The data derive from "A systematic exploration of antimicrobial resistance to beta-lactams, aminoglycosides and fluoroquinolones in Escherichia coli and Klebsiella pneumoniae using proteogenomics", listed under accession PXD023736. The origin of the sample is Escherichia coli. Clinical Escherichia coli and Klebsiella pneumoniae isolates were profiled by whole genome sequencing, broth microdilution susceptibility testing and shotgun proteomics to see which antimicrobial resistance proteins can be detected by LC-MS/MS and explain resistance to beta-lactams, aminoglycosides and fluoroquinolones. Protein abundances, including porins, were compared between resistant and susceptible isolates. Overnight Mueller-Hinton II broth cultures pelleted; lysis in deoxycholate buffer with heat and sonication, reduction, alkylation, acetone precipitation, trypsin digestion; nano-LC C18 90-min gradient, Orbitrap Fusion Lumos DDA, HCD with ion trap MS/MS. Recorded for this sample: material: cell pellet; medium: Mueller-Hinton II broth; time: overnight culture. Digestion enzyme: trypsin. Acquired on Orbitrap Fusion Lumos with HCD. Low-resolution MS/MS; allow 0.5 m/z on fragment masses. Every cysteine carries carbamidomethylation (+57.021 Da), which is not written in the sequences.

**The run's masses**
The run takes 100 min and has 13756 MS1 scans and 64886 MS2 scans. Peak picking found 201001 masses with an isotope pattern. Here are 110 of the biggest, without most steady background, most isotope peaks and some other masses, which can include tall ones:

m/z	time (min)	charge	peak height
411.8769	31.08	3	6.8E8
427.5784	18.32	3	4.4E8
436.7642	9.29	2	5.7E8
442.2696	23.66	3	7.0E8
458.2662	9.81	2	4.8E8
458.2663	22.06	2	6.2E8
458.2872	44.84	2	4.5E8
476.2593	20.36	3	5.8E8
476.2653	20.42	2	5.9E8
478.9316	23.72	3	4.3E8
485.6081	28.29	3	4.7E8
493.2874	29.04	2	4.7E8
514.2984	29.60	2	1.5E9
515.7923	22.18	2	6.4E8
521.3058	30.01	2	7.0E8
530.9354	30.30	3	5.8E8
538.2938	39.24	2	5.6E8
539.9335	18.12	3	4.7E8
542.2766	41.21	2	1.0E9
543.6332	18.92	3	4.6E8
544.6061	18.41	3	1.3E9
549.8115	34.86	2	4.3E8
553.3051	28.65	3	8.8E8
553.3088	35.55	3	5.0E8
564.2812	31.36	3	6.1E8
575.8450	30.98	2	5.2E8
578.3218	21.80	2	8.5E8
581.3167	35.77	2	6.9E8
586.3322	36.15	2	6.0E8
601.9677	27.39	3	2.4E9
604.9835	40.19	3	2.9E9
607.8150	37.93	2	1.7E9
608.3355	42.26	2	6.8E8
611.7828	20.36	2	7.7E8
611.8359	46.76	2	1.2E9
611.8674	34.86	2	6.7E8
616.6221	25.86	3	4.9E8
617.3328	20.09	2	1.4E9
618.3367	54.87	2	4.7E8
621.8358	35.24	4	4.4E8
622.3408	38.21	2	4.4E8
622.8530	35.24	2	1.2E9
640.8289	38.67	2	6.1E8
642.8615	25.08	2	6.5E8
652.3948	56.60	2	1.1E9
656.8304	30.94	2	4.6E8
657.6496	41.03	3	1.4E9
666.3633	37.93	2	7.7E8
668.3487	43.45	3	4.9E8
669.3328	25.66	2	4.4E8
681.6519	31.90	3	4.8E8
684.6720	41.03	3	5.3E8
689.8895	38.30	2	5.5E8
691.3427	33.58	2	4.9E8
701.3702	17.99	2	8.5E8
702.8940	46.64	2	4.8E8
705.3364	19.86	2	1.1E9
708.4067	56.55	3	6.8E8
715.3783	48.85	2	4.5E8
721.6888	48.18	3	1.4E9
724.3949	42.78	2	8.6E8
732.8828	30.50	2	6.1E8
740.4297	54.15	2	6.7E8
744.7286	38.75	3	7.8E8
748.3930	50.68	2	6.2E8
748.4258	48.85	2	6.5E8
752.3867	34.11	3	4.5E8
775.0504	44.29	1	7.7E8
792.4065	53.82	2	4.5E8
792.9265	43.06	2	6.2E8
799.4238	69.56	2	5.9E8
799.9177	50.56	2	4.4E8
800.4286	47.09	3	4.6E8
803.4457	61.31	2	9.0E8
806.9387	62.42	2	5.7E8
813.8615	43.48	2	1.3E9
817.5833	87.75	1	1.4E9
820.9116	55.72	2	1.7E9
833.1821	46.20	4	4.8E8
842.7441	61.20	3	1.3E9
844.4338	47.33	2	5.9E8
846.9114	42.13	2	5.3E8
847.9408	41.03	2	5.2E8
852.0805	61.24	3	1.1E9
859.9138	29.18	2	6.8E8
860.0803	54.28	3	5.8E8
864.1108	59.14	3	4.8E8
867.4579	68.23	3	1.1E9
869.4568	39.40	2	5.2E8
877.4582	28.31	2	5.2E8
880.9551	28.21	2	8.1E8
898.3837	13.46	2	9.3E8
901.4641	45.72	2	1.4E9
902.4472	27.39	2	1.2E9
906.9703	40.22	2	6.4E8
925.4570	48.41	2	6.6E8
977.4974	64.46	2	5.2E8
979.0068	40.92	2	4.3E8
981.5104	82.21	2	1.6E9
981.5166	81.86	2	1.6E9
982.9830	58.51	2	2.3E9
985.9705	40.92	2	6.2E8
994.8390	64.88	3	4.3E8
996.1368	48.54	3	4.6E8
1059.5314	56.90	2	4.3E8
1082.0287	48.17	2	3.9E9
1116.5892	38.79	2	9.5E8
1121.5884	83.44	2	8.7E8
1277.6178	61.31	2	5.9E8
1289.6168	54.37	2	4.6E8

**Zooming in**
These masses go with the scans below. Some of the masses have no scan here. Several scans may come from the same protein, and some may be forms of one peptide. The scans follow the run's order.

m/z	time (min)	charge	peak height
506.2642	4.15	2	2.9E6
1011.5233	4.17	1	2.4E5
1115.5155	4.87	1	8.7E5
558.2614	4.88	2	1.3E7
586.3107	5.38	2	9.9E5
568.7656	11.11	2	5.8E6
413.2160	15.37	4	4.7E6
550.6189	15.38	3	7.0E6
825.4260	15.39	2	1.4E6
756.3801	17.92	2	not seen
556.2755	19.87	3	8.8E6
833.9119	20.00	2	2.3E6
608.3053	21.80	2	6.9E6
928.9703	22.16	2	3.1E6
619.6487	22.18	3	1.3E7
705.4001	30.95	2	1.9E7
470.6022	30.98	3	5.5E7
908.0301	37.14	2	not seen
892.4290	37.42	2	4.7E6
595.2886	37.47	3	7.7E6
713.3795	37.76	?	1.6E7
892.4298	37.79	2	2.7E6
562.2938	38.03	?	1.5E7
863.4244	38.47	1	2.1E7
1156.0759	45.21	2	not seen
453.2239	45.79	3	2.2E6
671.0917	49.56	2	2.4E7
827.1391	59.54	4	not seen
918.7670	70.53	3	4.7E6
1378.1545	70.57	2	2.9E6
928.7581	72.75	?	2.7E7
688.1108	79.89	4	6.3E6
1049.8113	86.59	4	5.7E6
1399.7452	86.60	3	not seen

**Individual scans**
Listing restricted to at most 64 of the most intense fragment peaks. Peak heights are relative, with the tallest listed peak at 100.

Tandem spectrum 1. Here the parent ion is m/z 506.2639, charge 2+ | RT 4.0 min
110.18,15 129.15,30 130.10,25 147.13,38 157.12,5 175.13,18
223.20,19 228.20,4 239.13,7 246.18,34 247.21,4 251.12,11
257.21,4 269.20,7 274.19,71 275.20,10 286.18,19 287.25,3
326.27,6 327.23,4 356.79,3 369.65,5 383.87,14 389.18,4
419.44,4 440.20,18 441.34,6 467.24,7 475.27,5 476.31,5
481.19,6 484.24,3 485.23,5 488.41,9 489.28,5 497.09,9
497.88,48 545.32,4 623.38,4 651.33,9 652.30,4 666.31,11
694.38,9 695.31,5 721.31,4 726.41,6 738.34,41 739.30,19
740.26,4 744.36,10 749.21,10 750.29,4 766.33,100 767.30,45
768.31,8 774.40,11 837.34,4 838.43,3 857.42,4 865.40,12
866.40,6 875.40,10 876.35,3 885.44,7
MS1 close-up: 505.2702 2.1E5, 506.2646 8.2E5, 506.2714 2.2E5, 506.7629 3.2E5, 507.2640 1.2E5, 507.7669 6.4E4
Peak identities: 147.13 y1 +K | 246.18 y2 +V | 475.27 y4 +ND | 726.41 y7 +PGP | 286.18 b2 +RE | 440.20 b4 +PG | 651.33 b6 +PN | 766.33 b7 +D | 383.87 b7^2+ | 865.40 b8 +V | 228.20 y2-H2O | 129.15 a1 | 497.09 p-H2O^2+ | 441.34 b4 M+1 | 652.30 b6 M+1 | 767.30 b7 M+1 | 866.40 b8 M+1
Likeliest peptide: REPGPNDVK (almost certain)

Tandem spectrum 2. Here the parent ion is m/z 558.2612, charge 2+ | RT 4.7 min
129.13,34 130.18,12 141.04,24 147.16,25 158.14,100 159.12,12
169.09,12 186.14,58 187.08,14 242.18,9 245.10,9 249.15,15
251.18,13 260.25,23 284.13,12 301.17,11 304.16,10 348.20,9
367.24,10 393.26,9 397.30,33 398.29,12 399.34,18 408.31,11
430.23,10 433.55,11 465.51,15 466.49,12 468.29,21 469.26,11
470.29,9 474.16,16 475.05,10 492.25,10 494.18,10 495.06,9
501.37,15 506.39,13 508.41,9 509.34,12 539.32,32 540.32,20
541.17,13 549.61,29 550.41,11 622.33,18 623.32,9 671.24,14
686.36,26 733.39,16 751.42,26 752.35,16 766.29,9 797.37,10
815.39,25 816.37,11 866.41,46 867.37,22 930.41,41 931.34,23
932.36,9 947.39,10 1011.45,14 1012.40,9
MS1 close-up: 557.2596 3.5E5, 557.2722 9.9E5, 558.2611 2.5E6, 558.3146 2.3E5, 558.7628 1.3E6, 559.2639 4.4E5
Peak identities: 147.16 y1 +K | 260.25 y2 +L | 397.30 y3 +H | 468.29 y4 +A | 539.32 y5 +A | 686.36 y6 +M[Oxidation] | 815.39 y7 +E | 408.31 y7^2+ | 930.41 y8 +D | 501.37 y9^2+ +A | 186.14 b2 +NA | 301.17 b3 +D | 430.23 b4 +E | 129.13 y1-H2O | 242.18 y2-H2O | 797.37 y7-H2O | 169.09 b2-NH3 | 284.13 b3-NH3 | 158.14 a2 | 398.29 y3 M+1 | 816.37 y7 M+1 | 931.34 y8 M+1
Likeliest peptide: NADEM[Oxidation]AAHLK (almost certain)

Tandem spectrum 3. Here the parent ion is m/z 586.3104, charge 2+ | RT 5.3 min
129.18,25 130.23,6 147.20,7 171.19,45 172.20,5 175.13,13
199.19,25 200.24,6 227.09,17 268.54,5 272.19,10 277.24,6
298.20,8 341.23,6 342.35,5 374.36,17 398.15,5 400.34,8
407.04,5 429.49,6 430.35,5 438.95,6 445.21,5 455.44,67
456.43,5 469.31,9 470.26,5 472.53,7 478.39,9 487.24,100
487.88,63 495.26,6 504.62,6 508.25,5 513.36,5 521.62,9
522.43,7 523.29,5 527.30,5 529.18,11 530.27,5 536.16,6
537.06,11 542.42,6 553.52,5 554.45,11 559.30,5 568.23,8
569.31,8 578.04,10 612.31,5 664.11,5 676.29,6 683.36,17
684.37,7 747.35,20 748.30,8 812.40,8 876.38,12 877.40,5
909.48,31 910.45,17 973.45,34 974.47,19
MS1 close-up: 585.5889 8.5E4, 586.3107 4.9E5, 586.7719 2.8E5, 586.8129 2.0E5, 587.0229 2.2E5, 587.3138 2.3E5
Peak identities: 175.13 y1 +R | 272.19 y2 +P | 400.34 y3 +K | 529.18 y4 +E | 676.29 y5 +M[Oxidation] | 747.35 y6 +A | 374.36 y6^2+ | 876.38 y7 +E | 973.45 y8 +P | 487.24 y8^2+ | 537.06 y9^2+ +V | 199.19 b2 +VV | 171.19 a2 | 478.39 y8-H2O^2+ or b5-H2O | 578.04 p-NH3^2+ | 748.30 y6 M+1 | 877.40 y7 M+1 | 974.47 y8 M+1
Likeliest peptide: VVPEAM[Oxidation]EKPR (almost certain)

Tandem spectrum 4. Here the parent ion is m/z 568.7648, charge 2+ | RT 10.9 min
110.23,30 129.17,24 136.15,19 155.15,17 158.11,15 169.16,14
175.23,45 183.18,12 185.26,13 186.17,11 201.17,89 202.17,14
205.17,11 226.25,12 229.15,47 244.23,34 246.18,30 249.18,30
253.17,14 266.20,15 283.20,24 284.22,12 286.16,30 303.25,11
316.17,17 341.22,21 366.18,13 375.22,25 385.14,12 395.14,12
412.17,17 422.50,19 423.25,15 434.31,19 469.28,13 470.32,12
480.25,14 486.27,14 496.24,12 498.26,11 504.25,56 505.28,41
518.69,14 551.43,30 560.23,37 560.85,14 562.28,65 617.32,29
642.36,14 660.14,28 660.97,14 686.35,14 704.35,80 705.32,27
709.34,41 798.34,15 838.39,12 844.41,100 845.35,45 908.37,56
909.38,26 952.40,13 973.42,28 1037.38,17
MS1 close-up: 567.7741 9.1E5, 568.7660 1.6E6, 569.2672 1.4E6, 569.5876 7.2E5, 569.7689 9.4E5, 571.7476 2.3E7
Peak identities: 175.23 y1 +R | 246.18 y2 +A | 375.22 y3 +E | 504.25 y4 +E | 617.32 y5 +L | 704.35 y6 +S | 908.37 y8 +GM[Oxidation] | 1037.38 y9 +E | 229.15 b2 +VE | 286.16 b3 +G | 158.11 y1-NH3 | 486.27 y4-H2O | 686.35 y6-H2O | 201.17 a2 | 560.23 p-H2O^2+ | 705.32 y6 M+1 | 909.38 y8 M+1
Likeliest peptide: VEGM[Oxidation]SLEEAR (almost certain)

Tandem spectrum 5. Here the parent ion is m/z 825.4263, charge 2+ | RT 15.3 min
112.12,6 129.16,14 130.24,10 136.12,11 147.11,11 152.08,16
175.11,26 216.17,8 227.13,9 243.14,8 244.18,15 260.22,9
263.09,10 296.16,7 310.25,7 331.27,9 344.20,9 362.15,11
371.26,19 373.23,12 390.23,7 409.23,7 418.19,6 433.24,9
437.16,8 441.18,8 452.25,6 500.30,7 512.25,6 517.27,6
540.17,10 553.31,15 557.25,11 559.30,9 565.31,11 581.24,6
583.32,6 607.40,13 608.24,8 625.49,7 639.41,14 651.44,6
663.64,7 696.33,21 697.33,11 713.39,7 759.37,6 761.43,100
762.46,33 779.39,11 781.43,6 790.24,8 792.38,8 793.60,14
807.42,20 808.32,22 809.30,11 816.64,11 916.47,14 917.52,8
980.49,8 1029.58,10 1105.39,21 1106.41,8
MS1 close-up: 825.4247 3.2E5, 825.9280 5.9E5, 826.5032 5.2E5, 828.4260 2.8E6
Peak identities: 147.11 y1 +K | 260.22 y2 +L | 373.23 y3 +L | 559.30 y5 +GE | 696.33 y6 +H | 980.49 y8 +HM[Oxidation] | 761.43 y13^2+ | 243.14 b3 +AGN | 344.20 b4 +T | 557.25 b6 +NV | 807.42 b8 +IH | 639.41 b12^2+ | 441.18 b5-NH3 | 540.17 b6-NH3 | 779.39 a8 | 129.16 b2 or y1-H2O | 816.64 p-H2O^2+ | 697.33 y6 M+1
Likeliest peptide: AGNTNVIHM[Oxidation]HGELLK (almost certain)

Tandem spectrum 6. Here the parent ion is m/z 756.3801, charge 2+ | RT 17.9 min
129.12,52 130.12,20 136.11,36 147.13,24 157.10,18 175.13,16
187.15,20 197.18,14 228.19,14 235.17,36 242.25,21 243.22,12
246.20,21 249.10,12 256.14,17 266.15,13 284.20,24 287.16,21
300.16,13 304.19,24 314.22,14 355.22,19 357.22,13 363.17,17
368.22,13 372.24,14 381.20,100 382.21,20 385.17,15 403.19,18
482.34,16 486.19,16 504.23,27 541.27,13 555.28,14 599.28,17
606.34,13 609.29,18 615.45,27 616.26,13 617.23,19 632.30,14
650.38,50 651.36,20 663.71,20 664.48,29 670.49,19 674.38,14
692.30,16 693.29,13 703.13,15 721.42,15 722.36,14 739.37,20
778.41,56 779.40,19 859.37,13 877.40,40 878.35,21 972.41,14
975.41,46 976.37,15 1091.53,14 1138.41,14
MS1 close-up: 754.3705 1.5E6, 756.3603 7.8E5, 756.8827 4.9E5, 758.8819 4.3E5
Peak identities: 147.13 y1 +K | 284.20 y2 +H | 381.20 y3 +P | 482.34 y4 +T | 650.38 y6 +PA | 721.42 y7 +A | 778.41 y8 +G | 877.40 y9 +V | 1091.53 y11 +TL | 670.49 y13^2+ +TM[Oxidation] | 129.12 y1-H2O | 266.15 y2-H2O | 363.17 y3-H2O | 256.14 b3-H2O | 403.19 b4-H2O | 504.23 b5-H2O | 617.23 b6-H2O | 246.20 a3 | 382.21 y3 M+1 | 651.36 y6 M+1 | 779.40 y8 M+1 | 878.35 y9 M+1
Likeliest peptide: DGTM[Oxidation]TLVGAPATPHK (almost certain)

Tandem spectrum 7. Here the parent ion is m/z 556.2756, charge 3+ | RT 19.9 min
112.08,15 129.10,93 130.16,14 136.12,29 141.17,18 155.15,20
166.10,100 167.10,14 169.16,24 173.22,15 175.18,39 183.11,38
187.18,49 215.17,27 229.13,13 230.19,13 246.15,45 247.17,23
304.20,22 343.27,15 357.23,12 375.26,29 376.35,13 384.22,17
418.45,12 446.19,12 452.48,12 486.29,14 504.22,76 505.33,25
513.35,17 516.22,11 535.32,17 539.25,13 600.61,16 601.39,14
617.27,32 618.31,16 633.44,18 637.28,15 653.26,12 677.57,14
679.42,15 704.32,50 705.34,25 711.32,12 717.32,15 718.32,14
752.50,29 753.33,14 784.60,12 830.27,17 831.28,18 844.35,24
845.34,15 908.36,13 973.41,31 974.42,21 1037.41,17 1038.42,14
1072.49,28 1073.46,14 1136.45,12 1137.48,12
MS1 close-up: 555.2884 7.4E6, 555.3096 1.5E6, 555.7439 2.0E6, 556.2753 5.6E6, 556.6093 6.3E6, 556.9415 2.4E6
Relative to scan 4, the neutral mass is about 530.29 Da heavier. The peaks in common include that scan's y1, y2, y3, y4, y5, y6, y8 and y9.
Peak identities: 175.18 y1 +R | 246.15 y2 +A | 375.26 y3 +E | 504.22 y4 +E | 617.27 y5 +L | 704.32 y6 +S | 908.36 y8 +GM[Oxidation] | 1037.41 y9 +E | 1136.45 y10 +V | 784.60 y14^2+ | 304.20 b3 +VM[Oxidation]G | 357.23 y3-H2O | 486.29 y4-H2O | 513.35 b5-H2O | 229.13 b2-H2O or y2-NH3 | 711.32 b13^2+ or y13^2+ | 505.33 y4 M+1 | 618.31 y5 M+1 | 705.34 y6 M+1 | 1038.42 y9 M+1
Likeliest peptide: VM[Oxidation]GVKVEGM[Oxidation]SLEEAR (almost certain)

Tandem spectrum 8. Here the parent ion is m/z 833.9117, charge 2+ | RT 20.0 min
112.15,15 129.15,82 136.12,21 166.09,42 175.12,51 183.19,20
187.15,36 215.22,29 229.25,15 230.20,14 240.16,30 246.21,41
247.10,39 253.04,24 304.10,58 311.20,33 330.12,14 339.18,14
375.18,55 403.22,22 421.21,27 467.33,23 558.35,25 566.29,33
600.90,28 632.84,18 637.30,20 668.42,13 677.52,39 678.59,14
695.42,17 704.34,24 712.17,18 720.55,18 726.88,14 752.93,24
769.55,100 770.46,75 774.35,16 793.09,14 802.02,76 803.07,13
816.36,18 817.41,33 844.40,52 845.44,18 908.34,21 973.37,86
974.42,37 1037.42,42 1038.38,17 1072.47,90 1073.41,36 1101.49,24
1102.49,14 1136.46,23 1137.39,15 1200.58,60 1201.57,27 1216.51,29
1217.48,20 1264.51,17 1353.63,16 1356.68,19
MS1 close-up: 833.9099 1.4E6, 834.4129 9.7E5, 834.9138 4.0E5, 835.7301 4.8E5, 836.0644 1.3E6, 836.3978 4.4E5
The same neutral mass as scan 7, in a different charge state and at about the same time. Shared peaks include scan 7's b3, y1, y2, y3, y6, y8, y9 and y10.
Peak identities: 175.12 y1 +R | 246.21 y2 +A | 375.18 y3 +E | 704.34 y6 +SLE | 908.34 y8 +GM[Oxidation] | 1037.42 y9 +E | 1136.46 y10 +V | 1264.51 y11 +K | 632.84 y11^2+ | 304.10 b3 +VM[Oxidation]G | 403.22 b4 +V | 816.36 b8 | 1038.38 y9 M+1 | 1137.39 y10 M+1
Likeliest peptide: VM[Oxidation]GVKVEGM[Oxidation]SLEEAR (almost certain)

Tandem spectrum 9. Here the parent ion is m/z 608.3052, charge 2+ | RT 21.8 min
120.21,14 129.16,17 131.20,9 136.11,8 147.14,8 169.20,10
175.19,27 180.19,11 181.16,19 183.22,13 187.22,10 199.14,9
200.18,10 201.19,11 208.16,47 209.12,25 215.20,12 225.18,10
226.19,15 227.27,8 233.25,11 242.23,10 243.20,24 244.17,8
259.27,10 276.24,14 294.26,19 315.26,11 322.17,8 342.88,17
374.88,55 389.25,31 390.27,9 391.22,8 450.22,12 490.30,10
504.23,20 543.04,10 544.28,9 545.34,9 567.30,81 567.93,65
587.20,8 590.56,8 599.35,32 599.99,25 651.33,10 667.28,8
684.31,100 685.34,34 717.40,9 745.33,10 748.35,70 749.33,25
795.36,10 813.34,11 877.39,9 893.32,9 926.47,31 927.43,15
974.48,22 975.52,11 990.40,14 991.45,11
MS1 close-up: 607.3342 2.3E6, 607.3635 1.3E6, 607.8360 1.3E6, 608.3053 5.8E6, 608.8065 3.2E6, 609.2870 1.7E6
Peak identities: 175.19 y1 +R | 276.24 y2 +T | 389.25 y3 +I | 504.23 y4 +D | 651.33 y5 +M[Oxidation] | 748.35 y6 +P | 374.88 y6^2+ | 877.39 y7 +E | 990.40 y8 +L | 226.19 b2 +QP | 208.16 b2-H2O | 322.17 b3-NH3 | 450.22 b4-H2O | 599.35 p-H2O^2+ | 390.27 y3 M+1 | 749.33 y6 M+1 | 991.45 y8 M+1
Likeliest peptide: QPLEPM[Oxidation]DITR (almost certain)

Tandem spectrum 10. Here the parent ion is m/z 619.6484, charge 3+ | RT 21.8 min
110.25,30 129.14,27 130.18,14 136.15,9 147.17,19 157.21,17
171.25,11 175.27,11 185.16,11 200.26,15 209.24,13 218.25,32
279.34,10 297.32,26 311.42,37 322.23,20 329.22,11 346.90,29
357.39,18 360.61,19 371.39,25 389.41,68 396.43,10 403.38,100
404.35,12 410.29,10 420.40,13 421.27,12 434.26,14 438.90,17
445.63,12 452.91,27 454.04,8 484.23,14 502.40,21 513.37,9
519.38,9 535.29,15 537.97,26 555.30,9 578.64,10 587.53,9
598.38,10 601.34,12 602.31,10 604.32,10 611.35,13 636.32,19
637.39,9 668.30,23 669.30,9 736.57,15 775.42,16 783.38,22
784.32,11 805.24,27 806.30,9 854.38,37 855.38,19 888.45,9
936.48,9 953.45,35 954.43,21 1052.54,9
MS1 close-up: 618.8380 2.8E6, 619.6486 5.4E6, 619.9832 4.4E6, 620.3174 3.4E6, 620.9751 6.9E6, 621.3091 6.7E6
Peak identities: 147.17 y1 +K | 218.25 y2 +A | 434.26 y4 +SE | 535.29 y5 +T | 636.32 y6 +T | 783.38 y7 +F | 854.38 y8 +A | 953.45 y9 +V | 1052.54 y10 +V | 185.16 b2 +LA | 322.23 b3 +H | 668.30 b7 | 403.38 b8^2+ +H | 452.91 b9^2+ +V | 502.40 b10^2+ +V | 537.97 b11^2+ +A | 611.35 b12^2+ +F | 129.14 y1-H2O | 329.22 y3-H2O | 936.48 y9-NH3 | 157.21 a2 | 110.25 imm H | 637.39 y6 M+1 | 669.30 b7 M+1 | 784.32 y7 M+1 | 855.38 y8 M+1 | 954.43 y9 M+1
Likeliest peptide: LAHAM[Oxidation]GAHVVAFTTSEAK (almost certain)

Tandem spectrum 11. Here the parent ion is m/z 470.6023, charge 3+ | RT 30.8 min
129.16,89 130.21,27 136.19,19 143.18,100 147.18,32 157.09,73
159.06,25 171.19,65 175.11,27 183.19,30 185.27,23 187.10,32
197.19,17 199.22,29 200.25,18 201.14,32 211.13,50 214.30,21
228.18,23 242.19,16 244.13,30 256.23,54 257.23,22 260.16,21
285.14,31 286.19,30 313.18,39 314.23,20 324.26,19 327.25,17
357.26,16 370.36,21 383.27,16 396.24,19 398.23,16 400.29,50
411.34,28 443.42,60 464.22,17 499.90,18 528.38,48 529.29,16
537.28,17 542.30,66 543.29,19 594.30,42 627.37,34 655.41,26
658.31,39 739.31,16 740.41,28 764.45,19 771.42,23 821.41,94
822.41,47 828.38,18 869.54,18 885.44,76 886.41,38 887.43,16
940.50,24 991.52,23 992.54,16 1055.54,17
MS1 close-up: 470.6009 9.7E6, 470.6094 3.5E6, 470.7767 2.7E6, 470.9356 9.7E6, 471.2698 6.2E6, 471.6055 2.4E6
Peak identities: 147.18 y1 +K | 260.16 y2 +I | 159.06 y3^2+ +G | 464.22 y4 +M[Oxidation] | 658.31 y6 +GH | 771.42 y7 +L | 828.38 y8 +G | 885.44 y9 +G | 443.42 y9^2+ | 499.90 y10^2+ +I | 1055.54 y11 +G | 528.38 y11^2+ | 627.37 y13^2+ +VV | 157.09 b2 +VG | 256.23 b3 +V | 242.19 y2-H2O | 396.24 b10-H2O^2+ | 228.18 a3 | 327.25 a4 | 129.16 a2 or y1-H2O | 886.41 y9 M+1
Likeliest peptide: VGVVGIGGLGHM[Oxidation]GIK (almost certain)

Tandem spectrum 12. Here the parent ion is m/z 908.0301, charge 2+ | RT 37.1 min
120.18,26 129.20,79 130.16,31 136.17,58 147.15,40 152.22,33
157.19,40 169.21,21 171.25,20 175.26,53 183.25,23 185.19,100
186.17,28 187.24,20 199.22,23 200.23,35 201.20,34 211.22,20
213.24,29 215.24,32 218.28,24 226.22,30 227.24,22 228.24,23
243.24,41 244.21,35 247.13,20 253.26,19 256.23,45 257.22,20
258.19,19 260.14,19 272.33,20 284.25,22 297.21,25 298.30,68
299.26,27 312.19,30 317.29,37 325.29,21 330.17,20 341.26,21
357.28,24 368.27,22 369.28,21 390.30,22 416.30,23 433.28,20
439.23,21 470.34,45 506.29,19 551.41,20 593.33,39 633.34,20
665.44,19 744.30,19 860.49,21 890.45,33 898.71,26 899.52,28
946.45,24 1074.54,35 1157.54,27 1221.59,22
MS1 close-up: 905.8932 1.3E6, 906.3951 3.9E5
Peak identities: 147.15 y1 +K | 218.28 y2 +A | 317.29 y3 +V | 416.30 y4 +V | 633.34 y6 +CG | 860.49 y8 +VQ | 1074.54 y10 +TL | 185.19 b2 +AL | 298.30 b3 +I | 129.20 y1-H2O | 200.23 y2-H2O | 157.19 a2 | 470.34 a5
Likeliest peptide: ALIVTDKTLVQCGVVAK (highly likely)

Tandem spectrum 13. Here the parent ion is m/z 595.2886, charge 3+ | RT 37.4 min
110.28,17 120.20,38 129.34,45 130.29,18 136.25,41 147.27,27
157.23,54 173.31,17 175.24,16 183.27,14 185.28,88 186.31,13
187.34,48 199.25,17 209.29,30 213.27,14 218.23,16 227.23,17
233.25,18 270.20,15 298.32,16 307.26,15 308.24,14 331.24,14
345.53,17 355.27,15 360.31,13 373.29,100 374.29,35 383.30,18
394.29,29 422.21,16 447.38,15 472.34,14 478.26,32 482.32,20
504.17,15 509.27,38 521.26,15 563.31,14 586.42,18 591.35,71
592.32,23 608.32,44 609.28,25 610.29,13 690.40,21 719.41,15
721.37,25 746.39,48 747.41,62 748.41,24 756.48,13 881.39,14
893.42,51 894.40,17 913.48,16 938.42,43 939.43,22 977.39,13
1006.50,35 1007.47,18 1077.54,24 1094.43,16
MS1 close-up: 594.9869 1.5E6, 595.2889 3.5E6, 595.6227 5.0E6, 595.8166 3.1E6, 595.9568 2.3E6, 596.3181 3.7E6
Peak identities: 147.27 y1 +K | 307.26 y2 +C | 394.29 y3 +S | 509.27 y4 +D | 608.32 y5 +V | 721.37 y6 +I | 881.39 y7 +C | 938.42 y8 +G | 1094.43 y10 +GV | 209.29 b2 +HA | 478.26 b5 +PGD | 591.35 b6 +L | 690.40 b7 +V | 747.41 b8 +G | 1077.54 y10-NH3 | 563.31 a6 | 592.32 b6 M+1 | 748.41 b8 M+1 | 939.43 y8 M+1
Likeliest peptide: HAPGDLVGVGCIVDSCK (almost certain)

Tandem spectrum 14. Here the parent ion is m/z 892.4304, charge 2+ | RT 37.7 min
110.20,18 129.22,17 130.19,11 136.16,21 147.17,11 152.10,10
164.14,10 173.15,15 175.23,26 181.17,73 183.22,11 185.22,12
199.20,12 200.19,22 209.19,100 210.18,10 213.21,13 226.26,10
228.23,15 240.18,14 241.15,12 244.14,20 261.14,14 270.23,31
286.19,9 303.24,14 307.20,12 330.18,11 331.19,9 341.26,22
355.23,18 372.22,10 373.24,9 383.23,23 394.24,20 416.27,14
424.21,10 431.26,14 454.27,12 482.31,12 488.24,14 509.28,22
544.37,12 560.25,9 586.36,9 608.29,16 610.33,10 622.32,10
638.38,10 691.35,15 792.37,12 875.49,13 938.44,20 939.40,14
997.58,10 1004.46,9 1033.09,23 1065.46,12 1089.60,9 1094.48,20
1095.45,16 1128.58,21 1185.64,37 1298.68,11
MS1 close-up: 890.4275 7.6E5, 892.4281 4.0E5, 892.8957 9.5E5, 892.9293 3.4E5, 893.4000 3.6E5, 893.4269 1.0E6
The same neutral mass as scan 13, at another charge and at about the same time. Recurring here: scan 13's b2, y1, y2, y3, y4, y5, y8 and y10.
Peak identities: 147.17 y1 +K | 307.20 y2 +C | 394.24 y3 +S | 509.28 y4 +D | 608.29 y5 +V | 938.44 y8 +GCI | 1094.48 y10 +GV | 209.19 b2 +HA | 129.22 y1-H2O | 181.17 a2 | 875.49 a10 | 939.40 y8 M+1 | 1095.45 y10 M+1
Likeliest peptide: HAPGDLVGVGCIVDSCK (almost certain)

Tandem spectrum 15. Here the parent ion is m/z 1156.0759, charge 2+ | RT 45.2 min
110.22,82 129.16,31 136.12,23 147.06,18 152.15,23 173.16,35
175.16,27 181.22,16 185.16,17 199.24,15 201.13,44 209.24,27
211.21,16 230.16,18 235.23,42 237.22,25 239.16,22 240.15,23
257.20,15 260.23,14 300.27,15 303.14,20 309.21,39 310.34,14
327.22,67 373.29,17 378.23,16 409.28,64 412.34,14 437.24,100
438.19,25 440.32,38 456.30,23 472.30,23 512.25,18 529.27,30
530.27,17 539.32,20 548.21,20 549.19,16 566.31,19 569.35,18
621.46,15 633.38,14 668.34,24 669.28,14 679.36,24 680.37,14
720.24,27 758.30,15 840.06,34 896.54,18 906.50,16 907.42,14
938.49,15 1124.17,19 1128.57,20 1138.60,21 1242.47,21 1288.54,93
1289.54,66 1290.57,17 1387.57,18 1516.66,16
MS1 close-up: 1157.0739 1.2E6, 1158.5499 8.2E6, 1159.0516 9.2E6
Peak identities: 175.16 y1 +R | 303.14 y2 +Q | 529.27 y4 +PE | 758.30 y6 +QT | 1288.54 y10 | 1387.57 y11 +V | 1516.66 y12 +E | 257.20 b2 +QQ | 512.25 y4-NH3 | 239.16 b2-H2O | 240.15 b2-NH3 | 437.24 b4-H2O | 566.31 b5-NH3 | 679.36 b6-NH3 | 906.50 b8-H2O | 668.34 a6 | 896.54 a8 | 1289.54 y10 M+1
Likeliest peptide: QQPTQLVEVPW[Trp->Kynurenin]NEQTPEQR (less likely)

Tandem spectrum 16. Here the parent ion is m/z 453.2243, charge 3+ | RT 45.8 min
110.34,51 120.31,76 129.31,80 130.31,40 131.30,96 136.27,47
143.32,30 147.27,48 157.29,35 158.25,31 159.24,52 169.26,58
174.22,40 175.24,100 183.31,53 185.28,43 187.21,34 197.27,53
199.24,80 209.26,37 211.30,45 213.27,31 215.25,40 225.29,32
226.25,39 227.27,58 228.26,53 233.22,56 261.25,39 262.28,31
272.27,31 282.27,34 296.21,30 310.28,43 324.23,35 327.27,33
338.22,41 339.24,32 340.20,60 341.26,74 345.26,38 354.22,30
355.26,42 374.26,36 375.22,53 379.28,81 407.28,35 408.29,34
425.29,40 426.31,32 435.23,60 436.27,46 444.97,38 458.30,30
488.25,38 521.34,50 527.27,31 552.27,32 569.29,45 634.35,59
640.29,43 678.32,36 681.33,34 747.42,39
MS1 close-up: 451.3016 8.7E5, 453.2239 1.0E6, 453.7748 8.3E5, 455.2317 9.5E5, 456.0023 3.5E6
Peak identities: 175.24 y1 +R | 379.28 y3 +FG | 569.29 y4 +W[Trp->Kynurenin] | 640.29 y5 +A | 261.25 b2 +M[Oxidation]I | 374.26 b3 +L | 488.25 b4 +N | 233.22 a2 | 120.31 imm F
Likeliest peptide: M[Oxidation]ILNETAW[Trp->Kynurenin]FGR (highly likely)

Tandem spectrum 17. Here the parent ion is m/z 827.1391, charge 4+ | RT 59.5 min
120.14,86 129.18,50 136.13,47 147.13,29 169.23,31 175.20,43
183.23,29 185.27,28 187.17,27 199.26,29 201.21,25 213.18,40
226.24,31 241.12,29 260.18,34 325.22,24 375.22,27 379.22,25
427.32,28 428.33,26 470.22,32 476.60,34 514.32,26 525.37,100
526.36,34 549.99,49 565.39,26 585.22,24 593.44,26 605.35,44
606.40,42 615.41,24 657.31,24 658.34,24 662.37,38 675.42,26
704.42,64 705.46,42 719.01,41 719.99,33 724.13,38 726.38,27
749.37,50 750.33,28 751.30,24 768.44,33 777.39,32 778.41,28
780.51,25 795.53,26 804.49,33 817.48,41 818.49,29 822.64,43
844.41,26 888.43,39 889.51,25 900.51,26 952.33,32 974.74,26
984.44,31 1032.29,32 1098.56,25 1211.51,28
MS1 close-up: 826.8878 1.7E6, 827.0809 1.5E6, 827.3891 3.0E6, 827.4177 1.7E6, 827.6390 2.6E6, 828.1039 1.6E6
Peak identities: 147.13 y1 +K | 260.18 y2 +L | 525.37 y5 +PPA | 844.41 y8 +DGM[Oxidation] | 375.22 b3 +KFV | 749.37 b6 +CVD | 1098.56 b9 +PHD | 549.99 b9^2+ | 1211.51 b10 +I | 719.01 b12^2+ +PQ | 768.44 b13^2+ +V | 129.18 y1-H2O | 822.64 p-H2O^4+ | 120.14 imm F | 526.36 y5 M+1 | 750.33 b6 M+1
Likeliest peptide: KFVCVDPHDIPQVAFIDADMM[Dioxidation]DGM[Oxidation]PPALK (about even); alternatively KFVCVDPHDIPQVAFIDADM[Dioxidation]MDGM[Oxidation]PPALK (less likely); alternatively KFVCVDPHDIPQVAFIDADM[Oxidation]M[Dioxidation]DGMPPALK (less likely)
Positional isomers that this scan does not fully resolve.

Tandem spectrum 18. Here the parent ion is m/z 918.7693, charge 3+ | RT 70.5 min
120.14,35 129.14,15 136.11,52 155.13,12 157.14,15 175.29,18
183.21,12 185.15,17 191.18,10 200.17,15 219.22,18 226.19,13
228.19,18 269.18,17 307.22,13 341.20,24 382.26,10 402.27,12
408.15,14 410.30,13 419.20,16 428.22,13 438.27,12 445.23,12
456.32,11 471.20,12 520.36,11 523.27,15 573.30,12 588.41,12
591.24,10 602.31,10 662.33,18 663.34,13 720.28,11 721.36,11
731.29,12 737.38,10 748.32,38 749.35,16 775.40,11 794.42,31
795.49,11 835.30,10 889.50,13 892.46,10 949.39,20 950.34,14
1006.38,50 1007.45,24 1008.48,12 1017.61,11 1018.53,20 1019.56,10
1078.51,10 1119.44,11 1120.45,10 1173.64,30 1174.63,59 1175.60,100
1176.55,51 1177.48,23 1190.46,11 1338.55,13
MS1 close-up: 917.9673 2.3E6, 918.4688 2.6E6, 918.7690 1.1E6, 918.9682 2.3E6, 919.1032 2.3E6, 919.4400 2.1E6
Peak identities: 307.22 y2 +CK | 408.15 y3 +T | 523.27 y4 +D | 748.32 y6 +PQ | 835.30 y7 +S | 892.46 y8 +G | 949.39 y9 +G | 1006.38 y10 +G | 1119.44 y11 +I | 1190.46 y12 +A | 456.32 b5 | 1175.60 b12 | 1338.55 b13 +Y | 129.14 y1-H2O | 438.27 b5-H2O | 428.22 a5 | 731.29 b7 or y6-NH3 | 120.14 imm F | 136.11 imm Y | 749.35 y6 M+1 | 950.34 y9 M+1 | 1007.45 y10 M+1 | 1176.55 b12 M+1
Likeliest peptide: EGLGVFQNSGADYLIAIGGGSPQDTCK (almost certain)

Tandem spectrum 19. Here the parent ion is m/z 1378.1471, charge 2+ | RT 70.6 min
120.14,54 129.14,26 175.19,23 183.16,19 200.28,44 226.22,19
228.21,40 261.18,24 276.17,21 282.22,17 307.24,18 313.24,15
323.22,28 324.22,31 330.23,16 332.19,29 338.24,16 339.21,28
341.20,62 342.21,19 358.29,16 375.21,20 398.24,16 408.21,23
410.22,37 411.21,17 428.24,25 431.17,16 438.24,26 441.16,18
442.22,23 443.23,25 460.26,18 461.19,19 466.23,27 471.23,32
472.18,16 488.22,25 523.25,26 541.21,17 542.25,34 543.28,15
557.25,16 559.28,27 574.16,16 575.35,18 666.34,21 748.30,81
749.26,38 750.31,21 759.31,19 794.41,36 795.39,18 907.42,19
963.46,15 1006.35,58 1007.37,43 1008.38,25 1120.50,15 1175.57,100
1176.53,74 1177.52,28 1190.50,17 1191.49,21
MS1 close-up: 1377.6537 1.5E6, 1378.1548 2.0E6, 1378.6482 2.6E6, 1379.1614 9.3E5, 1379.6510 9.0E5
Compared with scan 18, the neutral mass is about 0.99 Da heavier. Shared peaks include that scan's b12, y2, y3 and y4.
Peak identities: 307.24 y2 +CK | 408.21 y3 +T | 523.25 y4 +D | 1120.50 y11 | 1191.49 y12 +A | 1175.57 b12 | 129.14 y1-H2O | 282.22 b3-H2O | 339.21 b4-H2O | 438.24 b5-H2O | 428.24 a5 | 575.35 a6 | 120.14 imm F | 1176.53 b12 M+1
Likeliest peptide: EGLGVFQNSGADYLIAIGGGSPQ[Deamidated]DTCK (more likely than not); alternatively EGLGVFQN[Deamidated]SGADYLIAIGGGSPQDTCK (less likely)
Positional isomers that this scan does not fully resolve.

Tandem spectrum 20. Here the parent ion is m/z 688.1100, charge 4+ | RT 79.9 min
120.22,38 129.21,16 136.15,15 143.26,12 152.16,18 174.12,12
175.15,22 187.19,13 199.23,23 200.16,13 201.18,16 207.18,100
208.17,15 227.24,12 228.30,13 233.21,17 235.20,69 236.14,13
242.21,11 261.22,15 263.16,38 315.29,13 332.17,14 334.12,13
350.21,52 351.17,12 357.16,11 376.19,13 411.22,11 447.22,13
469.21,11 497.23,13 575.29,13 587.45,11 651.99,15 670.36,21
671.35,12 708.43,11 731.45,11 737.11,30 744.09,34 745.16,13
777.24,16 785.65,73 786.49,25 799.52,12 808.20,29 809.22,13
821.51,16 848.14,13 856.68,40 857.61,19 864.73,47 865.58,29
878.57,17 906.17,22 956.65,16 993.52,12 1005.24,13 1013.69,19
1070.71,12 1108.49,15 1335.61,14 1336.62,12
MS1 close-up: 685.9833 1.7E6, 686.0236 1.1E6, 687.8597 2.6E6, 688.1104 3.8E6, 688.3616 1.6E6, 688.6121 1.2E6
Peak identities: 175.15 y1 +R | 152.16 y2^2+ +K | 731.45 y6 | 878.57 y7 +F | 993.52 y8 +D | 737.11 y12^2+ | 785.65 y13^2+ +P | 856.68 y15^2+ +AA | 1070.71 y19^2+ | 235.20 b2 +SF | 350.21 b3 +D | 497.23 b4 +F | 1005.24 y18-H2O^2+ | 332.17 b3-H2O | 207.18 a2 | 469.21 a4 | 821.51 y14^2+ or b15^2+ | 1108.49 b10 or y9 | 120.22 imm F | 351.17 b3 M+1
Likeliest peptide: SFDFILNTVAAPHN[Deamidated]LDDFTTLLKR (about even); alternatively SFDFILN[Deamidated]TVAAPHNLDDFTTLLKR (about even)
Positional isomers that this scan does not fully resolve.

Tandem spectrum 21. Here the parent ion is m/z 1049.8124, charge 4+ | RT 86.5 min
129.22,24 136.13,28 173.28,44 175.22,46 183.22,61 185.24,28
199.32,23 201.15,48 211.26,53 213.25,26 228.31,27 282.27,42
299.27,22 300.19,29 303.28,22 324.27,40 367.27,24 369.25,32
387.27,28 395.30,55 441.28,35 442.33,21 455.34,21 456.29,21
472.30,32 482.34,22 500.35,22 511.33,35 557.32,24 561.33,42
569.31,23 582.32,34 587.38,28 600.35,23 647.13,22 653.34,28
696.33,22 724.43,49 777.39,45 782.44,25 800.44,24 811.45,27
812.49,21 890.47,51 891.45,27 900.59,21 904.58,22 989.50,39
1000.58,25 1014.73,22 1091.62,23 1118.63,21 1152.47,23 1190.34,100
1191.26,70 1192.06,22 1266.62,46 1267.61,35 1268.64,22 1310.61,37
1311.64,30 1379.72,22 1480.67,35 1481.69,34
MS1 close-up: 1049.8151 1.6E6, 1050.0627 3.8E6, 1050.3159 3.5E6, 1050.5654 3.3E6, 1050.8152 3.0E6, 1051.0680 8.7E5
Peak identities: 175.22 y1 +R | 303.28 y2 +K | 561.33 y4 +EE | 777.39 y6 +TD | 890.47 y7 +I | 989.50 y8 +V | 1152.47 y9 +Y | 1266.62 y10 +N | 1379.72 y11 +I | 1480.67 y12 +T | 1190.34 y22^2+ | 201.15 b2 +SL | 387.27 b4 +EG | 500.35 b5 +L | 587.38 b6 +S | 1310.61 b13 | 482.34 b5-H2O | 569.31 b6-H2O | 173.28 a2 | 472.30 a5 | 136.13 imm Y | 891.45 y7 M+1 | 1267.61 y10 M+1 | 1311.64 b13 M+1 | 1481.69 y12 M+1
Likeliest peptide: SLEGLSPTNKPSVPILAIPTTAGTAAEVTINYVITDEEKR (highly likely)

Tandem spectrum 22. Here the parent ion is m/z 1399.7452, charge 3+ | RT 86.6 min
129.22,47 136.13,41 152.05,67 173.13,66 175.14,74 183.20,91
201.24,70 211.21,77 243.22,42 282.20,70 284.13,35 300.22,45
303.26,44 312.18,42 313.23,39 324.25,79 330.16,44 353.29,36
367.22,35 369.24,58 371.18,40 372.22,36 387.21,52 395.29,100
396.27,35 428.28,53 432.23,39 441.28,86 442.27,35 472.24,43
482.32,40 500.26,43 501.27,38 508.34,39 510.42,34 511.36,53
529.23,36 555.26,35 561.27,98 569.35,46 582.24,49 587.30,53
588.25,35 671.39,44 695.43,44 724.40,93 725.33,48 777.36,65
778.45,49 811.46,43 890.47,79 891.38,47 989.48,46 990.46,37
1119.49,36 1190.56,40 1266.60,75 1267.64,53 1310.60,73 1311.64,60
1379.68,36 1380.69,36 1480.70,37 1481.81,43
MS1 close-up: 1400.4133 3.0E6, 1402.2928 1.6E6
Peak identities: 175.14 y1 +R | 303.26 y2 +K | 432.23 y3 +E | 561.27 y4 +E | 777.36 y6 +TD | 890.47 y7 +I | 989.48 y8 +V | 1267.64 y10 +N[Deamidated]Y | 1380.69 y11 +I | 1481.81 y12 +T | 1190.56 y22^2+ | 330.16 b3 +SLE | 387.21 b4 +G | 500.26 b5 +L | 587.30 b6 +S | 312.18 b3-H2O | 482.32 b5-H2O | 569.35 b6-H2O | 173.13 a2 | 136.13 imm Y | 891.38 y7 M+1 | 990.46 y8 M+1
Likeliest peptide: SLEGLSPTNKPSVPILAIPTTAGTAAEVTIN[Deamidated]YVITDEEKR (less likely); alternatively SLEGLSPTN[Deamidated]KPSVPILAIPTTAGTAAEVTINYVITDEEKR (less likely); alternatively SLEGLSPTNKPSVPILAIPTTAGTAAEVTINYVITDEEKR via the M+1 peak (less likely)

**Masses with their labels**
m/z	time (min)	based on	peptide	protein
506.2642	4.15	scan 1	REPGPNDVK	yahK
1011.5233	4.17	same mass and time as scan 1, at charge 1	REPGPNDVK	yahK
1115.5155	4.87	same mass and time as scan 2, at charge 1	NADEM[Oxidation]AAHLK	yahK
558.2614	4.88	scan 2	NADEM[Oxidation]AAHLK	yahK
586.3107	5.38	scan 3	VVPEAM[Oxidation]EKPR	cobB
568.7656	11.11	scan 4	VEGM[Oxidation]SLEEAR	fucO
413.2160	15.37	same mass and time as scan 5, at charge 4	AGNTNVIHM[Oxidation]HGELLK	cobB
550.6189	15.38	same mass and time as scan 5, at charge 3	AGNTNVIHM[Oxidation]HGELLK	cobB
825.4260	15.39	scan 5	AGNTNVIHM[Oxidation]HGELLK	cobB
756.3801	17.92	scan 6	DGTM[Oxidation]TLVGAPATPHK	yahK
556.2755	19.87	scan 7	VM[Oxidation]GVKVEGM[Oxidation]SLEEAR	fucO
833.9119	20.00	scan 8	VM[Oxidation]GVKVEGM[Oxidation]SLEEAR	fucO
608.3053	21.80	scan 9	QPLEPM[Oxidation]DITR	yahK
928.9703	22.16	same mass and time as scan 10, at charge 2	LAHAM[Oxidation]GAHVVAFTTSEAK	yahK
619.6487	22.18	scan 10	LAHAM[Oxidation]GAHVVAFTTSEAK	yahK
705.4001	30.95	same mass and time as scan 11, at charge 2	VGVVGIGGLGHM[Oxidation]GIK	yahK
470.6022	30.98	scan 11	VGVVGIGGLGHM[Oxidation]GIK	yahK
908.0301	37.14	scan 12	ALIVTDKTLVQCGVVAK	fucO
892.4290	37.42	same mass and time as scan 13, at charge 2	HAPGDLVGVGCIVDSCK	a variant or close relative of yahK
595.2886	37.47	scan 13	HAPGDLVGVGCIVDSCK	a variant or close relative of yahK
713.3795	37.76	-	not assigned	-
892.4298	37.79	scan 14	HAPGDLVGVGCIVDSCK	a variant or close relative of yahK
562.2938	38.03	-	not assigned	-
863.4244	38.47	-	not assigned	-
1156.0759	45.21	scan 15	QQPTQLVEVPW[Trp->Kynurenin]NEQTPEQR (only a guess)	ftsN, if the peptide is right
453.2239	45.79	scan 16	M[Oxidation]ILNETAW[Trp->Kynurenin]FGR	fucO
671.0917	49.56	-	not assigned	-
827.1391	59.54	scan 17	KFVCVDPHDIPQVAFIDADMM[Dioxidation]DGM[Oxidation]PPALK (site uncertain)	fucO
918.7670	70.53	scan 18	EGLGVFQNSGADYLIAIGGGSPQDTCK	fucO
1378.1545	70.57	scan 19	EGLGVFQNSGADYLIAIGGGSPQ[Deamidated]DTCK (uncertain)	fucO, if the peptide is right
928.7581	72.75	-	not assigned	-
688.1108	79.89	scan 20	SFDFILNTVAAPHN[Deamidated]LDDFTTLLKR (site uncertain)	yahK
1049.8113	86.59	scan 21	SLEGLSPTNKPSVPILAIPTTAGTAAEVTINYVITDEEKR	fucO
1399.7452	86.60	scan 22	SLEGLSPTNKPSVPILAIPTTAGTAAEVTIN[Deamidated]YVITDEEKR (only a guess)	fucO, if the peptide is right

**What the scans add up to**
- Scans 1, 2, 6, 9, 10, 11, 13, 14 and 20: 8 peptides of Aldehyde reductase YahK (yahK, P75691) or of its close relatives.
- Scans 3 and 5: 2 peptides of NAD-dependent protein deacylase (cobB, Q8X8E0). These scans cover residues 33-42 and 138-152 of its 273 residues.
- Scans 4, 7, 8, 12, 16, 17, 18 and 21: 7 peptides of Lactaldehyde reductase (fucO, P0A9S2). These scans cover residues 5-15, 33-49, 78-104, 120-159, 161-189 and 305-319 of its 382 residues. Scans 19 and 22 may belong here too.